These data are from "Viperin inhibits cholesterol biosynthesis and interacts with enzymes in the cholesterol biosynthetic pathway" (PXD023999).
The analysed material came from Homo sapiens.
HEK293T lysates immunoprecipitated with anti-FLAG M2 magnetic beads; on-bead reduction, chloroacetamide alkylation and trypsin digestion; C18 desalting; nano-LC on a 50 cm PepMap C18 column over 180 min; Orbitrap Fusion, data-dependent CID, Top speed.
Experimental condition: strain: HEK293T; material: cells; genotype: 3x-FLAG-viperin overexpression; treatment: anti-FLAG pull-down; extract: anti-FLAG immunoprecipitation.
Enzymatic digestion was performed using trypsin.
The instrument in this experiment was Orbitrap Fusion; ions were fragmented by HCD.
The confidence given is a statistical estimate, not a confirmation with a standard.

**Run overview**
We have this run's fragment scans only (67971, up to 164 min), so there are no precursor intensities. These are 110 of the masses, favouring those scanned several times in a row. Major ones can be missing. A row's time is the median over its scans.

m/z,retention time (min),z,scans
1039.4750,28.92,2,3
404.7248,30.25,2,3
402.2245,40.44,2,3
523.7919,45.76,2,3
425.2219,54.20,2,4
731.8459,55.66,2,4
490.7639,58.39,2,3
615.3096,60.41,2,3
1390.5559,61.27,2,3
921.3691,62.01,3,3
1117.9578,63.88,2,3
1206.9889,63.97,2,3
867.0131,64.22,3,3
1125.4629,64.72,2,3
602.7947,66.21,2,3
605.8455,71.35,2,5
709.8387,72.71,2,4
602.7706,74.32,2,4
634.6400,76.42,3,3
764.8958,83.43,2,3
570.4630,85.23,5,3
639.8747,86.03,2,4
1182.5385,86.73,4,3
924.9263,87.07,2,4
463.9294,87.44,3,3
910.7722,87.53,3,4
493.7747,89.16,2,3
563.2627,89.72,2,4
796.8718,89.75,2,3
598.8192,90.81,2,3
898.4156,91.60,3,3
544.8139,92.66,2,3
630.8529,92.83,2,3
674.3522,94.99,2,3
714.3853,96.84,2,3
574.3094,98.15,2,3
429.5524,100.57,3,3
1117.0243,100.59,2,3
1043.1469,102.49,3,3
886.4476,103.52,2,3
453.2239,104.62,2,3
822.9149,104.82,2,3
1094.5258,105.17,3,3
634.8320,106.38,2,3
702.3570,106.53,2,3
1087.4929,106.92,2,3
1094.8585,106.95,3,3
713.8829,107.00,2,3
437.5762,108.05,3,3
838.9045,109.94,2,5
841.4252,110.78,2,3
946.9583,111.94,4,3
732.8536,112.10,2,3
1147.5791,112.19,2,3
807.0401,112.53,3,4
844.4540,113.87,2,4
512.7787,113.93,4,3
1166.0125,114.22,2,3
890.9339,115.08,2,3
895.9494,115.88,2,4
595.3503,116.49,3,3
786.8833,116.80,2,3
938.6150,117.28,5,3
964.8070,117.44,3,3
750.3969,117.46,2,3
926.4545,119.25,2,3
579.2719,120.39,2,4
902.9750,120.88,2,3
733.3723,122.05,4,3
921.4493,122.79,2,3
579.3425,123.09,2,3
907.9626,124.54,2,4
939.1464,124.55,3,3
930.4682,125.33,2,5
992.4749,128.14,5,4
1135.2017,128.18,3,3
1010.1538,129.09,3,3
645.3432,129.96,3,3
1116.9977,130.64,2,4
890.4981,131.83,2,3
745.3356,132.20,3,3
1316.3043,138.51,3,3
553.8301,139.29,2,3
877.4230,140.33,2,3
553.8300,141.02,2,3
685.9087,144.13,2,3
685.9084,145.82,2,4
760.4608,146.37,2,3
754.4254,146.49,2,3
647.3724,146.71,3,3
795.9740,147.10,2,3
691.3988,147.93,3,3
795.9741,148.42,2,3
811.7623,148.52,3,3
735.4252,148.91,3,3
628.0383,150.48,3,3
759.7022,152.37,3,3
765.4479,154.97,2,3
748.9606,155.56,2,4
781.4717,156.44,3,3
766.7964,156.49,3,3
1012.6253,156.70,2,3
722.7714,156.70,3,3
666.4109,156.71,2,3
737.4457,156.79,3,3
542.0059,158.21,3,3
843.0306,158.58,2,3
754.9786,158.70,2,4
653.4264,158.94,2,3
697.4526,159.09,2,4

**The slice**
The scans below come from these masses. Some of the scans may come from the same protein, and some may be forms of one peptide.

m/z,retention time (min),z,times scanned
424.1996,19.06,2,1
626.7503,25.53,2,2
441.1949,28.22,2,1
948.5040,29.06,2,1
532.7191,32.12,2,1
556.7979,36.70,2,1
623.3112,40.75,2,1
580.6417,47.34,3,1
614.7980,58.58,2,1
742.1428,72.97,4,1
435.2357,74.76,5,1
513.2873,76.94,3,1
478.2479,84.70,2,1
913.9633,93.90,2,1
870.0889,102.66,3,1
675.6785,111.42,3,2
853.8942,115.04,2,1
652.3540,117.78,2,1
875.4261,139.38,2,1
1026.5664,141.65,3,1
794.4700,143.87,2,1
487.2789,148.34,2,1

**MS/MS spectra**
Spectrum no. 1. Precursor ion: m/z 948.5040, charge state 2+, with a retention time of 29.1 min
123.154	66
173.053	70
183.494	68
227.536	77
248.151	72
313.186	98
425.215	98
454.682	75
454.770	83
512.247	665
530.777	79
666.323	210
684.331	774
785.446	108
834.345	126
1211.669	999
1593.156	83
Interpretation: unidentified

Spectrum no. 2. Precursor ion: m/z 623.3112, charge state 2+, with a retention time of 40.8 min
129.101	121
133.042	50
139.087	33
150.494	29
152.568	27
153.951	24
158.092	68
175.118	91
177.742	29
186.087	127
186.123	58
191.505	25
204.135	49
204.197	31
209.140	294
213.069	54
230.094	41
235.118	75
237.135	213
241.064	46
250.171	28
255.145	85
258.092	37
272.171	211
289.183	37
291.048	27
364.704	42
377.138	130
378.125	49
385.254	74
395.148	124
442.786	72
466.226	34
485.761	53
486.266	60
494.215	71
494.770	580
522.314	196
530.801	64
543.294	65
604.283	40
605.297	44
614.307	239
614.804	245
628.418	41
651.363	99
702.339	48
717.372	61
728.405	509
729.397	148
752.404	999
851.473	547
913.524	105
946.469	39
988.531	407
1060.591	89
Interpretation: C(+57.02)PHVTEHIPR, 99%
Assignments: y6+ 752.404, y8++ 494.770, y7+ 851.473, y8+ 988.531, int. HV-CO 209.140, parent-NH3++ 614.804, parent-H2O++ 614.307, int. HV 237.135, y2+ 272.171, y4+ 522.314, b3-H2O+ 377.138, b3+ 395.148, y5+ 651.363, y1+ 175.118, y2-NH3+ 255.145, int. PH 235.118, y3+ 385.254, b4+ 494.215, y1-NH3+ 158.092, y9++ 543.294, y8-H2O++ isotope 486.266, y8-H2O++ 485.761, a1+ 133.042, a2+ 230.094, b2+ 258.092, a4+ 466.226

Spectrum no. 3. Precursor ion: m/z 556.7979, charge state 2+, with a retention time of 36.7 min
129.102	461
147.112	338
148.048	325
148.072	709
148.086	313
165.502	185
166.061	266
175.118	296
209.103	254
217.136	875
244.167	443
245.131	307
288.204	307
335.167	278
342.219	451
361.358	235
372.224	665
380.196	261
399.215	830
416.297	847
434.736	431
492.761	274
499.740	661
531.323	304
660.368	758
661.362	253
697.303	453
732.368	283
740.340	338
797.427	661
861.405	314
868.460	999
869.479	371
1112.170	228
Interpretation: MLAHEDLRK, 99%
Assignments: y7+ 868.460, a2+ 217.136, y3+ 416.297, y6++ 399.215, y5+ 660.368, y6+ 797.427, y1-H2O+ 129.102, b6+ 697.303, y7++ 434.736, y1+ 147.112, b2+ 245.131, y4+ 531.323, int. AH 209.103

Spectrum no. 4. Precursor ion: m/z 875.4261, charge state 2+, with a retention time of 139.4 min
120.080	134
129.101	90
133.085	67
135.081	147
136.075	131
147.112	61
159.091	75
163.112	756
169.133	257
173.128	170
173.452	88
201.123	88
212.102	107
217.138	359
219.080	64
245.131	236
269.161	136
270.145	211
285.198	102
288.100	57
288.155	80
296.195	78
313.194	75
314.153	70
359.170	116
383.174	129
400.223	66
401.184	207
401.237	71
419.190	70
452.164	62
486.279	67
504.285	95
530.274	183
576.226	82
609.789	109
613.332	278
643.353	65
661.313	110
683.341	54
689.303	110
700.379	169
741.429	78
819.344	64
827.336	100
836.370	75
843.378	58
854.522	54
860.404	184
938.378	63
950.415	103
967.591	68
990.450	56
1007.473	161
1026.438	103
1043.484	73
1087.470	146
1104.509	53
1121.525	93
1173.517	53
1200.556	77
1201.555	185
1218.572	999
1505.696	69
Interpretation: LMSSLPNFC(+57.02)GIFNHL, 99%
Assignments: y10+ 1218.572, a2+ 217.138, b2+ 245.131, int. SSL-H2O 270.145, b4-H2O+ 401.184, y10-NH3+ 1201.555, y7+ 860.404, y4+ 530.274, int. SL-CO 173.128, y6+ 700.379, y8+ 1007.473, y2+ 269.161, immonium F 120.080, int. PNF 359.170, int. PNFC(+57.02)GI 689.303, y10++ 609.789, int. PN 212.102, y9+ 1121.525, int. SL 201.123, int. PNFC(+57.02)G 576.226, int. SSL 288.155, b3-H2O+ 314.153, b4+ 419.190, y13+ 1505.696, y5+ 643.353, int. MS 219.080, y7-NH3+ 843.378, y8-NH3+ 990.450, y6-NH3+ 683.341

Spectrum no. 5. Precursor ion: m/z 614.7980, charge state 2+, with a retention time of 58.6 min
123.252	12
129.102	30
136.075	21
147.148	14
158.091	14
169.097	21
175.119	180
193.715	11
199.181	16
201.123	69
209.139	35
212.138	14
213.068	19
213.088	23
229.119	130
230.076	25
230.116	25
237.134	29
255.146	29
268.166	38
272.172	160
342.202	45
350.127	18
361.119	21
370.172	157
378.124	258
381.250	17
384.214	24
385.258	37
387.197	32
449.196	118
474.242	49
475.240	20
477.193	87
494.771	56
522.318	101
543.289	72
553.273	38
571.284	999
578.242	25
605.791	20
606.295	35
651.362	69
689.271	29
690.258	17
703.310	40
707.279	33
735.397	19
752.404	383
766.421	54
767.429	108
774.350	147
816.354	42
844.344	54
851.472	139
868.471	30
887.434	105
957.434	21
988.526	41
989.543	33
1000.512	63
Against scan 2, this peptide measures about 17.03 Da lighter. Shared peaks include scan 2's y3+, y4+, y5+, y6+, y7+, y8+, y8++ and y9++. Moved by the same mass: scan 2's b3+ to 378.124, b4+ to 477.193.
Interpretation: C(+39.99)PHVTEHIPR, 90%
Assignments: y6+ 752.404, b3+ 378.124, y1+ 175.119, y2+ 272.172, y7+ 851.472, a4+ 449.196, y4+ 522.318, b4+ 477.193, y9++ 543.289, int. VT 201.123, y5+ 651.362, y8++ 494.771, b7+ 844.344, y8+ 988.526, y3+ 385.258, int. HV-CO 209.139, parent-NH3++ 606.295, b6+ 707.279, b6-H2O+ 689.271, int. HV 237.134, y2-NH3+ 255.146, b5+ 578.242, b8+ 957.434, parent-H2O++ 605.791, a2+ 213.068, a3+ 350.127, y1-NH3+ 158.091

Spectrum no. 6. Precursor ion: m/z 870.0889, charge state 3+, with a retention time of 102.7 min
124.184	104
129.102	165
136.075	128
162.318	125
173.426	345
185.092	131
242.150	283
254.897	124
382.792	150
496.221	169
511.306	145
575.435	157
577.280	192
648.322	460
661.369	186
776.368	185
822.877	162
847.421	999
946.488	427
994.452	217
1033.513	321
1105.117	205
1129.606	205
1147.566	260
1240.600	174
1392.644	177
Interpretation: IQTSLTSASLGSADENSVAQADDSLK, 90%
Assignments: y8+ 847.421, y6+ 648.322, y9+ 946.488, y10+ 1033.513, b2+ 242.150, y11+ 1147.566, y5+ 577.280, y7+ 776.368, y1-H2O+ 129.102

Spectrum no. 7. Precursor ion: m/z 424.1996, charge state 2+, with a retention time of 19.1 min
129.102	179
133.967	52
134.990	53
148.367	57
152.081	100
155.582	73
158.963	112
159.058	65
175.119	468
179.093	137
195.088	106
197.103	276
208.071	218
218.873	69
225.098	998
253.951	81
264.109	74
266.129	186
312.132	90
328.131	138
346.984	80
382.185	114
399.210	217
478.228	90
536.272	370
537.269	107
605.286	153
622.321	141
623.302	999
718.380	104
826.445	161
Interpretation: SHSHSHR, 95%
Assignments: y5+ 623.302, b2+ 225.098, y1+ 175.119, y4+ 536.272, a2+ 197.103, y3+ 399.210, y5-H2O+ 605.286, y3-NH3+ 382.185, b3+ 312.132

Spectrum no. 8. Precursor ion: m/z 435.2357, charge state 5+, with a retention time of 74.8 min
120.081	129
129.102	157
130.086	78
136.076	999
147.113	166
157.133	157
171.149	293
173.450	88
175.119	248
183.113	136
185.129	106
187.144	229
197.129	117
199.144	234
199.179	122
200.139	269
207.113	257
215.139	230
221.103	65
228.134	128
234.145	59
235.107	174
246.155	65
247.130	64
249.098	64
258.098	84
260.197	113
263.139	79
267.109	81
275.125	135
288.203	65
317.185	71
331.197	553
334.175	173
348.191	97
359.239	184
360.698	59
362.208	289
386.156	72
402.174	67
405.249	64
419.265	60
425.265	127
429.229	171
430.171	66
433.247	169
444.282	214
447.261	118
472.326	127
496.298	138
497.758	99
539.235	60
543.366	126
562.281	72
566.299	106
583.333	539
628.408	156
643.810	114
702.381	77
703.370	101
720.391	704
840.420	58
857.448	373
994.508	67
Interpretation: VVYALLNLYEHHHSAHLR, 99%
Assignments: immonium Y 136.076, y6+ 720.391, y5+ 583.333, y7+ 857.448, a2+ 171.149, b3+ 362.208, int. LN-CO 200.139, int. YA-CO 207.113, y1+ 175.119, b2+ 199.144, int. YA 235.107, int. VYA 334.175, y7++ 429.229, b4+ 433.247, int. AL-CO 157.133, y4+ 496.298, int. HH 275.125, int. LN 228.134, y3+ 425.265, int. VYAL 447.261, y10++ 643.810, int. AL 185.129, y6-NH3+ 703.370, y8++ 497.758, int. YAL 348.191, int. EH 267.109, int. VY 263.139, y6-H2O+ 702.381, y9++ 562.281, y8+ 994.508, int. YEH 430.171, y2+ 288.203, a4+ 405.249, int. EH-H2O 249.098, int. HH-CO 247.130, y6++ 360.698, y7-NH3+ 840.420

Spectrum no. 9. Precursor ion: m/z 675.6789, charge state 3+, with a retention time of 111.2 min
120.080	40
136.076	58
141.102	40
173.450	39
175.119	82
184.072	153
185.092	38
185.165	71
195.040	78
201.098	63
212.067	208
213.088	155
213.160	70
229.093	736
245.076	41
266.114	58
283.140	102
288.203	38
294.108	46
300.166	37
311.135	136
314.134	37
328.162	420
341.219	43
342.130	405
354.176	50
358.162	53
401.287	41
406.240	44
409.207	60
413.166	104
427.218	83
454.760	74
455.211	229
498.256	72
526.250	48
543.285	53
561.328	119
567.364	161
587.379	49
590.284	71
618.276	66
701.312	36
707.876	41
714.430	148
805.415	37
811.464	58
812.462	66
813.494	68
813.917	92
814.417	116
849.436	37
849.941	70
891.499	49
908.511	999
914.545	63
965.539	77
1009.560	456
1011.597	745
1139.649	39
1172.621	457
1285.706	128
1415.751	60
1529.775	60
Interpretation: NNVAPDELYTPHSWLLR, 99%
Assignments: y7+ 908.511, b2+ 229.093, y9+ 1172.621, y8+ 1009.560, b3+ 328.162, int. PDE 342.130, int. PDEL 455.211, b2-NH3+ 212.067, int. PD 213.088, b3-NH3+ 311.135, y10+ 1285.706, y13++ isotope 814.417, int. APDE 413.166, y13++ 813.917, y1+ 175.119, y7++ 454.760, y14++ isotope 849.941, int. PDELY 618.276, a2+ 201.098, y12+ 1529.775, y6+ 811.464, immonium Y 136.076, int. DEL 358.162, y3+ 401.287, y11++ 707.876, int. DE 245.076, int. PD-CO 185.092, y2+ 288.203, a3+ 300.166, y14++ 849.436
Looks chimeric with: VLQPTVFPVVPR, 2+, precursor 676.41. Ions: b2+ 213.160, b3+ 341.219, y5+ 567.364, y6+ 714.430, y7+ 813.494, y8+ 914.545, y9+ 1011.597

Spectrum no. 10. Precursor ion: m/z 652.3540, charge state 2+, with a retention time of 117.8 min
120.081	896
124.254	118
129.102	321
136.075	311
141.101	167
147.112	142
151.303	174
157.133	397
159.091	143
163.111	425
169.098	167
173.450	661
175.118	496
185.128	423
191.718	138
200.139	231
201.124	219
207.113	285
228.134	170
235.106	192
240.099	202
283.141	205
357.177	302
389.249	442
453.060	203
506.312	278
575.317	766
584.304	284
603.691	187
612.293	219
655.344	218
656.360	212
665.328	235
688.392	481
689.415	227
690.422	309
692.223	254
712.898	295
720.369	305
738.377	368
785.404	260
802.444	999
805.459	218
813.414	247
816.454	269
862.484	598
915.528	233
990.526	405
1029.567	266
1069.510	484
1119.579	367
Interpretation: ALEQGDALALFR, 99%
Assignments: immonium F 120.081, y8+ 862.484, y1+ 175.118, b2+ 185.128, y9+ 990.526, a2+ 157.133, y10+ 1119.579, y6+ 690.422, int. GDAL 357.177, y4+ 506.312, y7+ 805.459

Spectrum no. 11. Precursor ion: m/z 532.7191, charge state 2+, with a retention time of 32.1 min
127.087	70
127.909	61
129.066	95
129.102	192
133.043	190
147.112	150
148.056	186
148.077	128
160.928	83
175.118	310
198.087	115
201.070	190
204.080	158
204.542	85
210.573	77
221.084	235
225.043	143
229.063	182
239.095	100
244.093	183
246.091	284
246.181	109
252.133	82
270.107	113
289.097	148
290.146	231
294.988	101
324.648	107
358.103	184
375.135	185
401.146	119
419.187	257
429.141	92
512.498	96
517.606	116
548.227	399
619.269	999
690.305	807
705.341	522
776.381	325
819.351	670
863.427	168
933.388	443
Interpretation: MNEAAEEDR, 99%
Assignments: y5+ 619.269, y6+ 690.305, y7+ 819.351, y8+ 933.388, y4+ 548.227, y1+ 175.118, b2+ 246.091, y3+ 419.187, y2+ 290.146, b3+ 375.135, b3-NH3+ 358.103, int. NE 244.093, b2-NH3+ 229.063, b4-NH3+ 429.141

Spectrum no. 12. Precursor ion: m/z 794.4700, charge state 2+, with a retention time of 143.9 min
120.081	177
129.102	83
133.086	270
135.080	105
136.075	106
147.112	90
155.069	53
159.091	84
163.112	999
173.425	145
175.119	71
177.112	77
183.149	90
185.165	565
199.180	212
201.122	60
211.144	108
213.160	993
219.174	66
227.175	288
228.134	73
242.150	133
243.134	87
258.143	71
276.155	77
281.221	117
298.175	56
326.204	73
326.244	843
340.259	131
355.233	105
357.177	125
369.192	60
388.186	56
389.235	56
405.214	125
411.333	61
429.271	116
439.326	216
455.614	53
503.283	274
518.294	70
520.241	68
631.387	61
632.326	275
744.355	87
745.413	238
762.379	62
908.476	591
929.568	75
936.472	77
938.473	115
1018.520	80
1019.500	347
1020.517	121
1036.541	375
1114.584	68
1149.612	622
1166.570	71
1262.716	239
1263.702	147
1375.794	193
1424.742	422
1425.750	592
Interpretation: LVLLLQYLENLEK, 99%
Assignments: b2+ 213.160, b3+ 326.244, y9+ 1149.612, y7+ 908.476, a2+ 185.165, y8+ 1036.541, y8-NH3+ 1019.500, int. LL 227.175, y5+ 632.326, y4+ 503.283, y10+ 1262.716, y6+ 745.413, b4+ 439.326, int. LL-CO 199.180, y11+ 1375.794, int. LQ 242.150, int. LLL 340.259, int. LQY 405.214, int. LEN 357.177, immonium Y 136.075, int. LLQ 355.233, y1+ 147.112, int. LE 243.134, y1-H2O+ 129.102, y8-H2O+ 1018.520, y2+ 276.155, int. NL 228.134, y2-H2O+ 258.143, int. LLQY 518.294, int. YLEN 520.241, a4+ 411.333, y3+ 389.235

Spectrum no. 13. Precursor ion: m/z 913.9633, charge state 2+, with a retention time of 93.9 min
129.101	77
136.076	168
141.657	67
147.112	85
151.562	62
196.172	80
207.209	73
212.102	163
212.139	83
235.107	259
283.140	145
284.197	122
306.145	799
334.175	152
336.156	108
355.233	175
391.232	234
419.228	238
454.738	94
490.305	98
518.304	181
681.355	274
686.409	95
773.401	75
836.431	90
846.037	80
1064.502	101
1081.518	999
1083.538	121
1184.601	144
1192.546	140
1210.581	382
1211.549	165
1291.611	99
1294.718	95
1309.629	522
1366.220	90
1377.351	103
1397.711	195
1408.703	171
Interpretation: YAALVVEPTSDGNYVTK, 99%
Assignments: y10+ 1081.518, b3+ 306.145, y12+ 1309.629, y11+ 1210.581, y6+ 681.355, b2+ 235.107, b4+ 419.228, a4+ 391.232, b5+ 518.304, int. AALV 355.233, y13+ 1408.703, immonium Y 136.076, y11-H2O+ 1192.546, int. ALV 284.197, y10-NH3+ 1064.502, y12-H2O+ 1291.611, a5+ 490.305, y1+ 147.112, y1-H2O+ 129.101

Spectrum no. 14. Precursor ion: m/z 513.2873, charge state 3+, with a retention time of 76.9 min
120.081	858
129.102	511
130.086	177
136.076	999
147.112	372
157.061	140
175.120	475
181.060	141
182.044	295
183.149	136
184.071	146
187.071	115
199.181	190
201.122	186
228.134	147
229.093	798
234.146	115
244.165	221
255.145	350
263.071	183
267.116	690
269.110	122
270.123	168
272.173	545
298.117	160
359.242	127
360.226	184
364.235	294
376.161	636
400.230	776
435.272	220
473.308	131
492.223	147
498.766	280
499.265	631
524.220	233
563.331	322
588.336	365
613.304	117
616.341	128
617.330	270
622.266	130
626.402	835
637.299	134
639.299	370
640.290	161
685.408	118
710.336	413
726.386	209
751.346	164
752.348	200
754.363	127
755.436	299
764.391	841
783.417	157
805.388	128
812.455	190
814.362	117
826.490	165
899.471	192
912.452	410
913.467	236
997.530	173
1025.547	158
Interpretation: LLHAQYGELIQPR, 99%
Assignments: immonium Y 136.076, y5+ 626.402, y3+ 400.230, y2+ 272.173, y1+ 175.120, b8+ 912.452, y2-NH3+ 255.145, b5+ 563.331, y6+ 755.436, b3+ 364.235, b4+ 435.272, b6+ 726.386, a2+ 199.181, y7+ 812.455, b9+ 1025.547, b7+ 783.417

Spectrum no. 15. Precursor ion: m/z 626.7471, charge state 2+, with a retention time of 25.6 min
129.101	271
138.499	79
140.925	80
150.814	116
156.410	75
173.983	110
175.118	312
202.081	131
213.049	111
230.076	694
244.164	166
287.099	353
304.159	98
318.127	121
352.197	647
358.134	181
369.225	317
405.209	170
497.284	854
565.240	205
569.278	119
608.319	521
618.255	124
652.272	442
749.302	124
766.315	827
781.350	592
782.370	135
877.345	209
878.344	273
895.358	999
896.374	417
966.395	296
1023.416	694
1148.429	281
Interpretation: NDGAENSC(+57.02)TER, 99%
Assignments: y7+ 895.358, y6+ 766.315, b2+ 230.076, y9+ 1023.416, y5+ 652.272, b3+ 287.099, y1+ 175.118, y8+ 966.395, y7-H2O+ 877.345, y4+ 565.240, b4+ 358.134, y3+ 405.209, a2+ 202.081, y5-NH3++ 318.127, b2-NH3+ 213.049, y2+ 304.159

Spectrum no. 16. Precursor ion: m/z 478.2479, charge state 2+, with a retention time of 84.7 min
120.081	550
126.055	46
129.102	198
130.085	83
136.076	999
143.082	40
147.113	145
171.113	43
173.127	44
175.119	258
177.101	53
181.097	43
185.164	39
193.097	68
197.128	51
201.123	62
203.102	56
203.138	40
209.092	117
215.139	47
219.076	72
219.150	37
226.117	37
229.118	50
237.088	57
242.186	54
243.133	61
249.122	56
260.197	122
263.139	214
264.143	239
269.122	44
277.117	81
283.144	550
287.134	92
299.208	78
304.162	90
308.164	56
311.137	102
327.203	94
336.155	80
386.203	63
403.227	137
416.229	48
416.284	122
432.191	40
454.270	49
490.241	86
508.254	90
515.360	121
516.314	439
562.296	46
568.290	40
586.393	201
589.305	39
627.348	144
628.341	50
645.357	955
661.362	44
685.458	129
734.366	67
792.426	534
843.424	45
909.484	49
Interpretation: YFELVER, 99%
Assignments: immonium Y 136.076, y5+ 645.357, immonium F 120.081, a2+ 283.144, y6+ 792.426, y4+ 516.314, y1+ 175.119, y5-H2O+ 627.348, y3+ 403.227, b2+ 311.137, y2-NH3+ 287.134, y2+ 304.162, int. FE 277.117, y3-NH3+ 386.203, int. VE-CO 201.123, int. EL 243.133, int. FE-CO 249.122, int. VE 229.118, int. EL-CO 215.139

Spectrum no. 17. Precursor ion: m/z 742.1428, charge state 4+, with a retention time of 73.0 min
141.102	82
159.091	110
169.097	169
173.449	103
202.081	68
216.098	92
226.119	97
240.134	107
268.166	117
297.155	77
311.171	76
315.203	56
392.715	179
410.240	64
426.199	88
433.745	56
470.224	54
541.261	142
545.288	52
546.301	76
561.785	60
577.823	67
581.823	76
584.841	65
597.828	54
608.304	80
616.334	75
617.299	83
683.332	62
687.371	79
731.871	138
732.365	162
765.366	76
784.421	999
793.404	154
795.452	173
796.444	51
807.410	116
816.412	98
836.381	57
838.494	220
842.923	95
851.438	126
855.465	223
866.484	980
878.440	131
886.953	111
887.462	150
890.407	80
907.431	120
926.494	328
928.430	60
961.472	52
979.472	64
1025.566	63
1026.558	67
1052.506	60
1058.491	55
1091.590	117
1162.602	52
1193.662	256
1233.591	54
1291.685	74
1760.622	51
Interpretation: ALQRPSAAAPQAENGPAAAPAVAAPAATEAPK, 99%
Assignments: y8+ 784.421, b9+ 866.484, y10+ 926.494, y13+ 1193.662, y9+ 855.465, a9+ 838.494, y8++ 392.715, b8+ 795.452, int. AP 169.097, b19++ isotope 887.462, int. PAATEA 541.261, b15++ 731.871, b19-NH3++ 878.440, b18++ 851.438, b11+ 1091.590, int. PAV 268.166, b17-NH3++ 807.410, b19++ 886.953, int. AAP 240.134, int. PQ 226.119, b18-NH3++ 842.923, int. PQAE 426.199, int. AP-CO 141.102, y7+ 687.371, int. APQ 297.155, b12++ 581.823, int. AAAP 311.171, b11++ 546.301, y6+ 616.334, b13+ 1291.685, int. PAVAA 410.240, y11+ 1025.566, y3+ 315.203, b9++ 433.745, int. PAATE 470.224, y5+ 545.288

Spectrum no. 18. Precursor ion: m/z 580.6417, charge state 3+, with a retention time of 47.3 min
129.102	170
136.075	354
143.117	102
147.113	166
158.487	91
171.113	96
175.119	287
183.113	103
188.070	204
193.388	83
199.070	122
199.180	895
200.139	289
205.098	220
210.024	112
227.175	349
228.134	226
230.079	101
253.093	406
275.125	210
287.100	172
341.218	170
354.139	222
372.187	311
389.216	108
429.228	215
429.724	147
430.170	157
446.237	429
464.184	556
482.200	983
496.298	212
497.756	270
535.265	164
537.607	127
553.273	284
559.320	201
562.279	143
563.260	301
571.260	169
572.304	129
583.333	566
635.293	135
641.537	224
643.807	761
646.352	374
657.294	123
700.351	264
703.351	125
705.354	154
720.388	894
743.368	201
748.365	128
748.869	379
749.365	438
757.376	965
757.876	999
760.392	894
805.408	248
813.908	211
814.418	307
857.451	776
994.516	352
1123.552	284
Against scan 8, the neutral mass is about 432.24 Da lighter. The peaks in common include scan 8's y5+, y6+, y7+, y7++, y8+, y8++, y9++ and y10++.
Interpretation: LLNLYEHHHSAHLR, 99%
Assignments: y12++ isotope 757.876, y12++ 757.376, a2+ 199.180, y6+ 720.388, y7+ 857.451, y10++ 643.807, y5+ 583.333, y12-NH3++ isotope 749.365, y12-NH3++ 748.869, immonium Y 136.075, y8+ 994.516, b2+ 227.175, int. LN-CO 200.139, y1+ 175.119, y9+ 1123.552, y9-H2O++ 553.273, y8++ 497.756, y11++ 700.351, y13-NH3++ 805.408, int. LN 228.134, y7++ 429.228, y4+ 496.298, y13++ 813.908, int. HH 275.125, b3+ 341.218, int. YEH 430.170, y9++ 562.279, y10-NH3++ 635.293, y12-H2O++ 748.365

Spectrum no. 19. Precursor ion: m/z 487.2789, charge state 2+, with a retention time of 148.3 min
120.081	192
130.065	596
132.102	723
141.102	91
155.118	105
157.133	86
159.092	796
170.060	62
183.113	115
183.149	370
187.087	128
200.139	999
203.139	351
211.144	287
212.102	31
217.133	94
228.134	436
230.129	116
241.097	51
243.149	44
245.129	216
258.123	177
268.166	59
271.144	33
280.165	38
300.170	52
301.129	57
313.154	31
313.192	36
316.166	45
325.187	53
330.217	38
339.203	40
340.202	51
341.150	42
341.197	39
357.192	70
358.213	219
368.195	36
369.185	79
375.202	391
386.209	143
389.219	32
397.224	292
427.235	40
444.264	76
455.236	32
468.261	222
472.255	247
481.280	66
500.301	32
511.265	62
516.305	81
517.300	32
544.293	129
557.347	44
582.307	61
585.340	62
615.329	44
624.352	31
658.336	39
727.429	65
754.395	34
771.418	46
Interpretation: NIFPIWAL, 99%
Assignments: a2+ 200.139, immonium W 159.092, y1+ 132.102, b2+ 228.134, b3+ 375.202, int. PI-CO 183.149, y2+ 203.139, int. PIW 397.224, int. PI 211.144, b4+ 472.255, int. PIWA 468.261, int. IFP 358.213, int. FP 245.129, immonium F 120.081, int. WA 258.123, int. FPIW 544.293, int. WA-CO 230.129, int. FP-CO 217.133, a4+ 444.264, b3-H2O+ 357.192, b5+ 585.340, int. IW 300.170, b6+ 771.418, a5+ 557.347, b6-NH3+ 754.395, y3+ 389.219

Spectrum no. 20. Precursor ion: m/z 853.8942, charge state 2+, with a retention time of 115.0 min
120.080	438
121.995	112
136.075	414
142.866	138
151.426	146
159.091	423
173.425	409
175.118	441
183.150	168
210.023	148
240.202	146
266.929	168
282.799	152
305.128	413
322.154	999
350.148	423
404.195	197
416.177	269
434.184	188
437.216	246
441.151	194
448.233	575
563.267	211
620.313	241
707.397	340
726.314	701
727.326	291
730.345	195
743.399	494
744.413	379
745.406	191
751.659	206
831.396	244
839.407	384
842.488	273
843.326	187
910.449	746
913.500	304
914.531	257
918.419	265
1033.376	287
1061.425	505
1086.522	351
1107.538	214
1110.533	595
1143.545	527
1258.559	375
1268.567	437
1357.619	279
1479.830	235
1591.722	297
Interpretation: WYVDGPASTAFQEHV, 99%
Assignments: a2+ 322.154, y11+ 1143.545, immonium F 120.080, immonium W 159.091, b2+ 350.148, immonium Y 136.075, y12+ 1258.559, y10+ 1086.522, y13+ 1357.619, y8+ 918.419, y7+ 831.396, y11-H2O++ 563.267, y6+ 730.345

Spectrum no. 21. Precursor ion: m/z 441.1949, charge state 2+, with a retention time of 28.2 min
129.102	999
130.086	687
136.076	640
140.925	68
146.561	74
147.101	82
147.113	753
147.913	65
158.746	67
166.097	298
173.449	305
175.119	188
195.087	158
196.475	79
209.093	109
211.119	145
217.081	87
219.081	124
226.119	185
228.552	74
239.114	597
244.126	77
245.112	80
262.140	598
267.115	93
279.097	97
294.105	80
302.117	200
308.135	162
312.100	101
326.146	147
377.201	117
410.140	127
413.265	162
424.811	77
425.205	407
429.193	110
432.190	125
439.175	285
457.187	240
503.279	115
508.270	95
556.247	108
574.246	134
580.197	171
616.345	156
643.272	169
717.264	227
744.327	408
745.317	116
Interpretation: HTSMYDK, 99%
Assignments: y1-H2O+ 129.102, y1+ 147.113, y1-NH3+ 130.086, immonium Y 136.076, y2+ 262.140, b2+ 239.114, y6+ 744.327, y3+ 425.205, b4-H2O+ 439.175, b4+ 457.187, b6-H2O+ 717.264, y5+ 643.272, b3-H2O+ 308.135, b3+ 326.146, a2+ 211.119, int. MYD 410.140, parent-H2O++ 432.190, int. SM 219.081, a4+ 429.193, y4+ 556.247, int. YD 279.097, y2-NH3+ 245.112, y2-H2O+ 244.126

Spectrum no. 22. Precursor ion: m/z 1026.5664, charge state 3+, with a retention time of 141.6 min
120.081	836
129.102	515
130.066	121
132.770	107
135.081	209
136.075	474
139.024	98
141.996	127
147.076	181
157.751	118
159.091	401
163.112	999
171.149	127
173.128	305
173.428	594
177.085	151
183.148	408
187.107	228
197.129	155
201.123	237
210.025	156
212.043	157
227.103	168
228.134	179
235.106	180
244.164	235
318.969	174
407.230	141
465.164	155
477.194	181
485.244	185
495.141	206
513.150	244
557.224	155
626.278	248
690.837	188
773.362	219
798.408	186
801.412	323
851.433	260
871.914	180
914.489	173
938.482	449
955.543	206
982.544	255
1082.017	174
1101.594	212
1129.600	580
Interpretation: no reliable match

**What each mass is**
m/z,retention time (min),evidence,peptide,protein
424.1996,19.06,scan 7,SHSHSHR,TRA2A
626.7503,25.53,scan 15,NDGAENSC(+57.02)TER,GTF3C5
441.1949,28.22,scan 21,HTSMYDK,GTF3C5
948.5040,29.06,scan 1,unknown,-
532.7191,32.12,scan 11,MNEAAEEDR,IWS1
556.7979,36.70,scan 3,MLAHEDLRK,ARL5B (or a close relative)
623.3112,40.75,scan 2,C(+57.02)PHVTEHIPR,LSS
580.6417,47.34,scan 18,LLNLYEHHHSAHLR,LSS
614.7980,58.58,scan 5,C(+39.99)PHVTEHIPR,LSS
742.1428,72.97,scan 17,ALQRPSAAAPQAENGPAAAPAVAAPAATEAPK,SART3
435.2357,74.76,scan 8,VVYALLNLYEHHHSAHLR,LSS
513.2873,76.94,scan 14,LLHAQYGELIQPR,SMG1
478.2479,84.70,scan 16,YFELVER,TSC2
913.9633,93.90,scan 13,YAALVVEPTSDGNYVTK,POLA1
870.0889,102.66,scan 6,IQTSLTSASLGSADENSVAQADDSLK,TSC2
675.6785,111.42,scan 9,NNVAPDELYTPHSWLLR,LSS
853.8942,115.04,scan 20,WYVDGPASTAFQEHV,LSS
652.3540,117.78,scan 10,ALEQGDALALFR,IQGAP1
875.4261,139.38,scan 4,LMSSLPNFC(+57.02)GIFNHL,QKI
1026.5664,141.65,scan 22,unknown,-
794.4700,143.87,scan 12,LVLLLQYLENLEK,SMG1
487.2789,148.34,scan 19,NIFPIWAL,LSS

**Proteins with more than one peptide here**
- Scans 2, 5, 8, 9, 18, 19 and 20: 6 peptides of Lanosterol synthase (LSS, P48449). These scans cover residues 278-312, 348-362, 471-480 and 709-716 of its 732 residues.
- Scans 6 and 16: 2 peptides of Tuberin (TSC2, P49815). These scans cover residues 407-413 and 991-1016 of its 1807 residues.
- Scans 12 and 14: 2 peptides of Serine/threonine-protein kinase SMG1 (SMG1, Q96Q15). These scans cover residues 980-992 and 2932-2944 of its 3661 residues.
- Scans 15 and 21: 2 peptides of General transcription factor 3C polypeptide 5 (GTF3C5, Q9Y5Q8). These scans cover residues 142-148 and 425-435 of its 519 residues.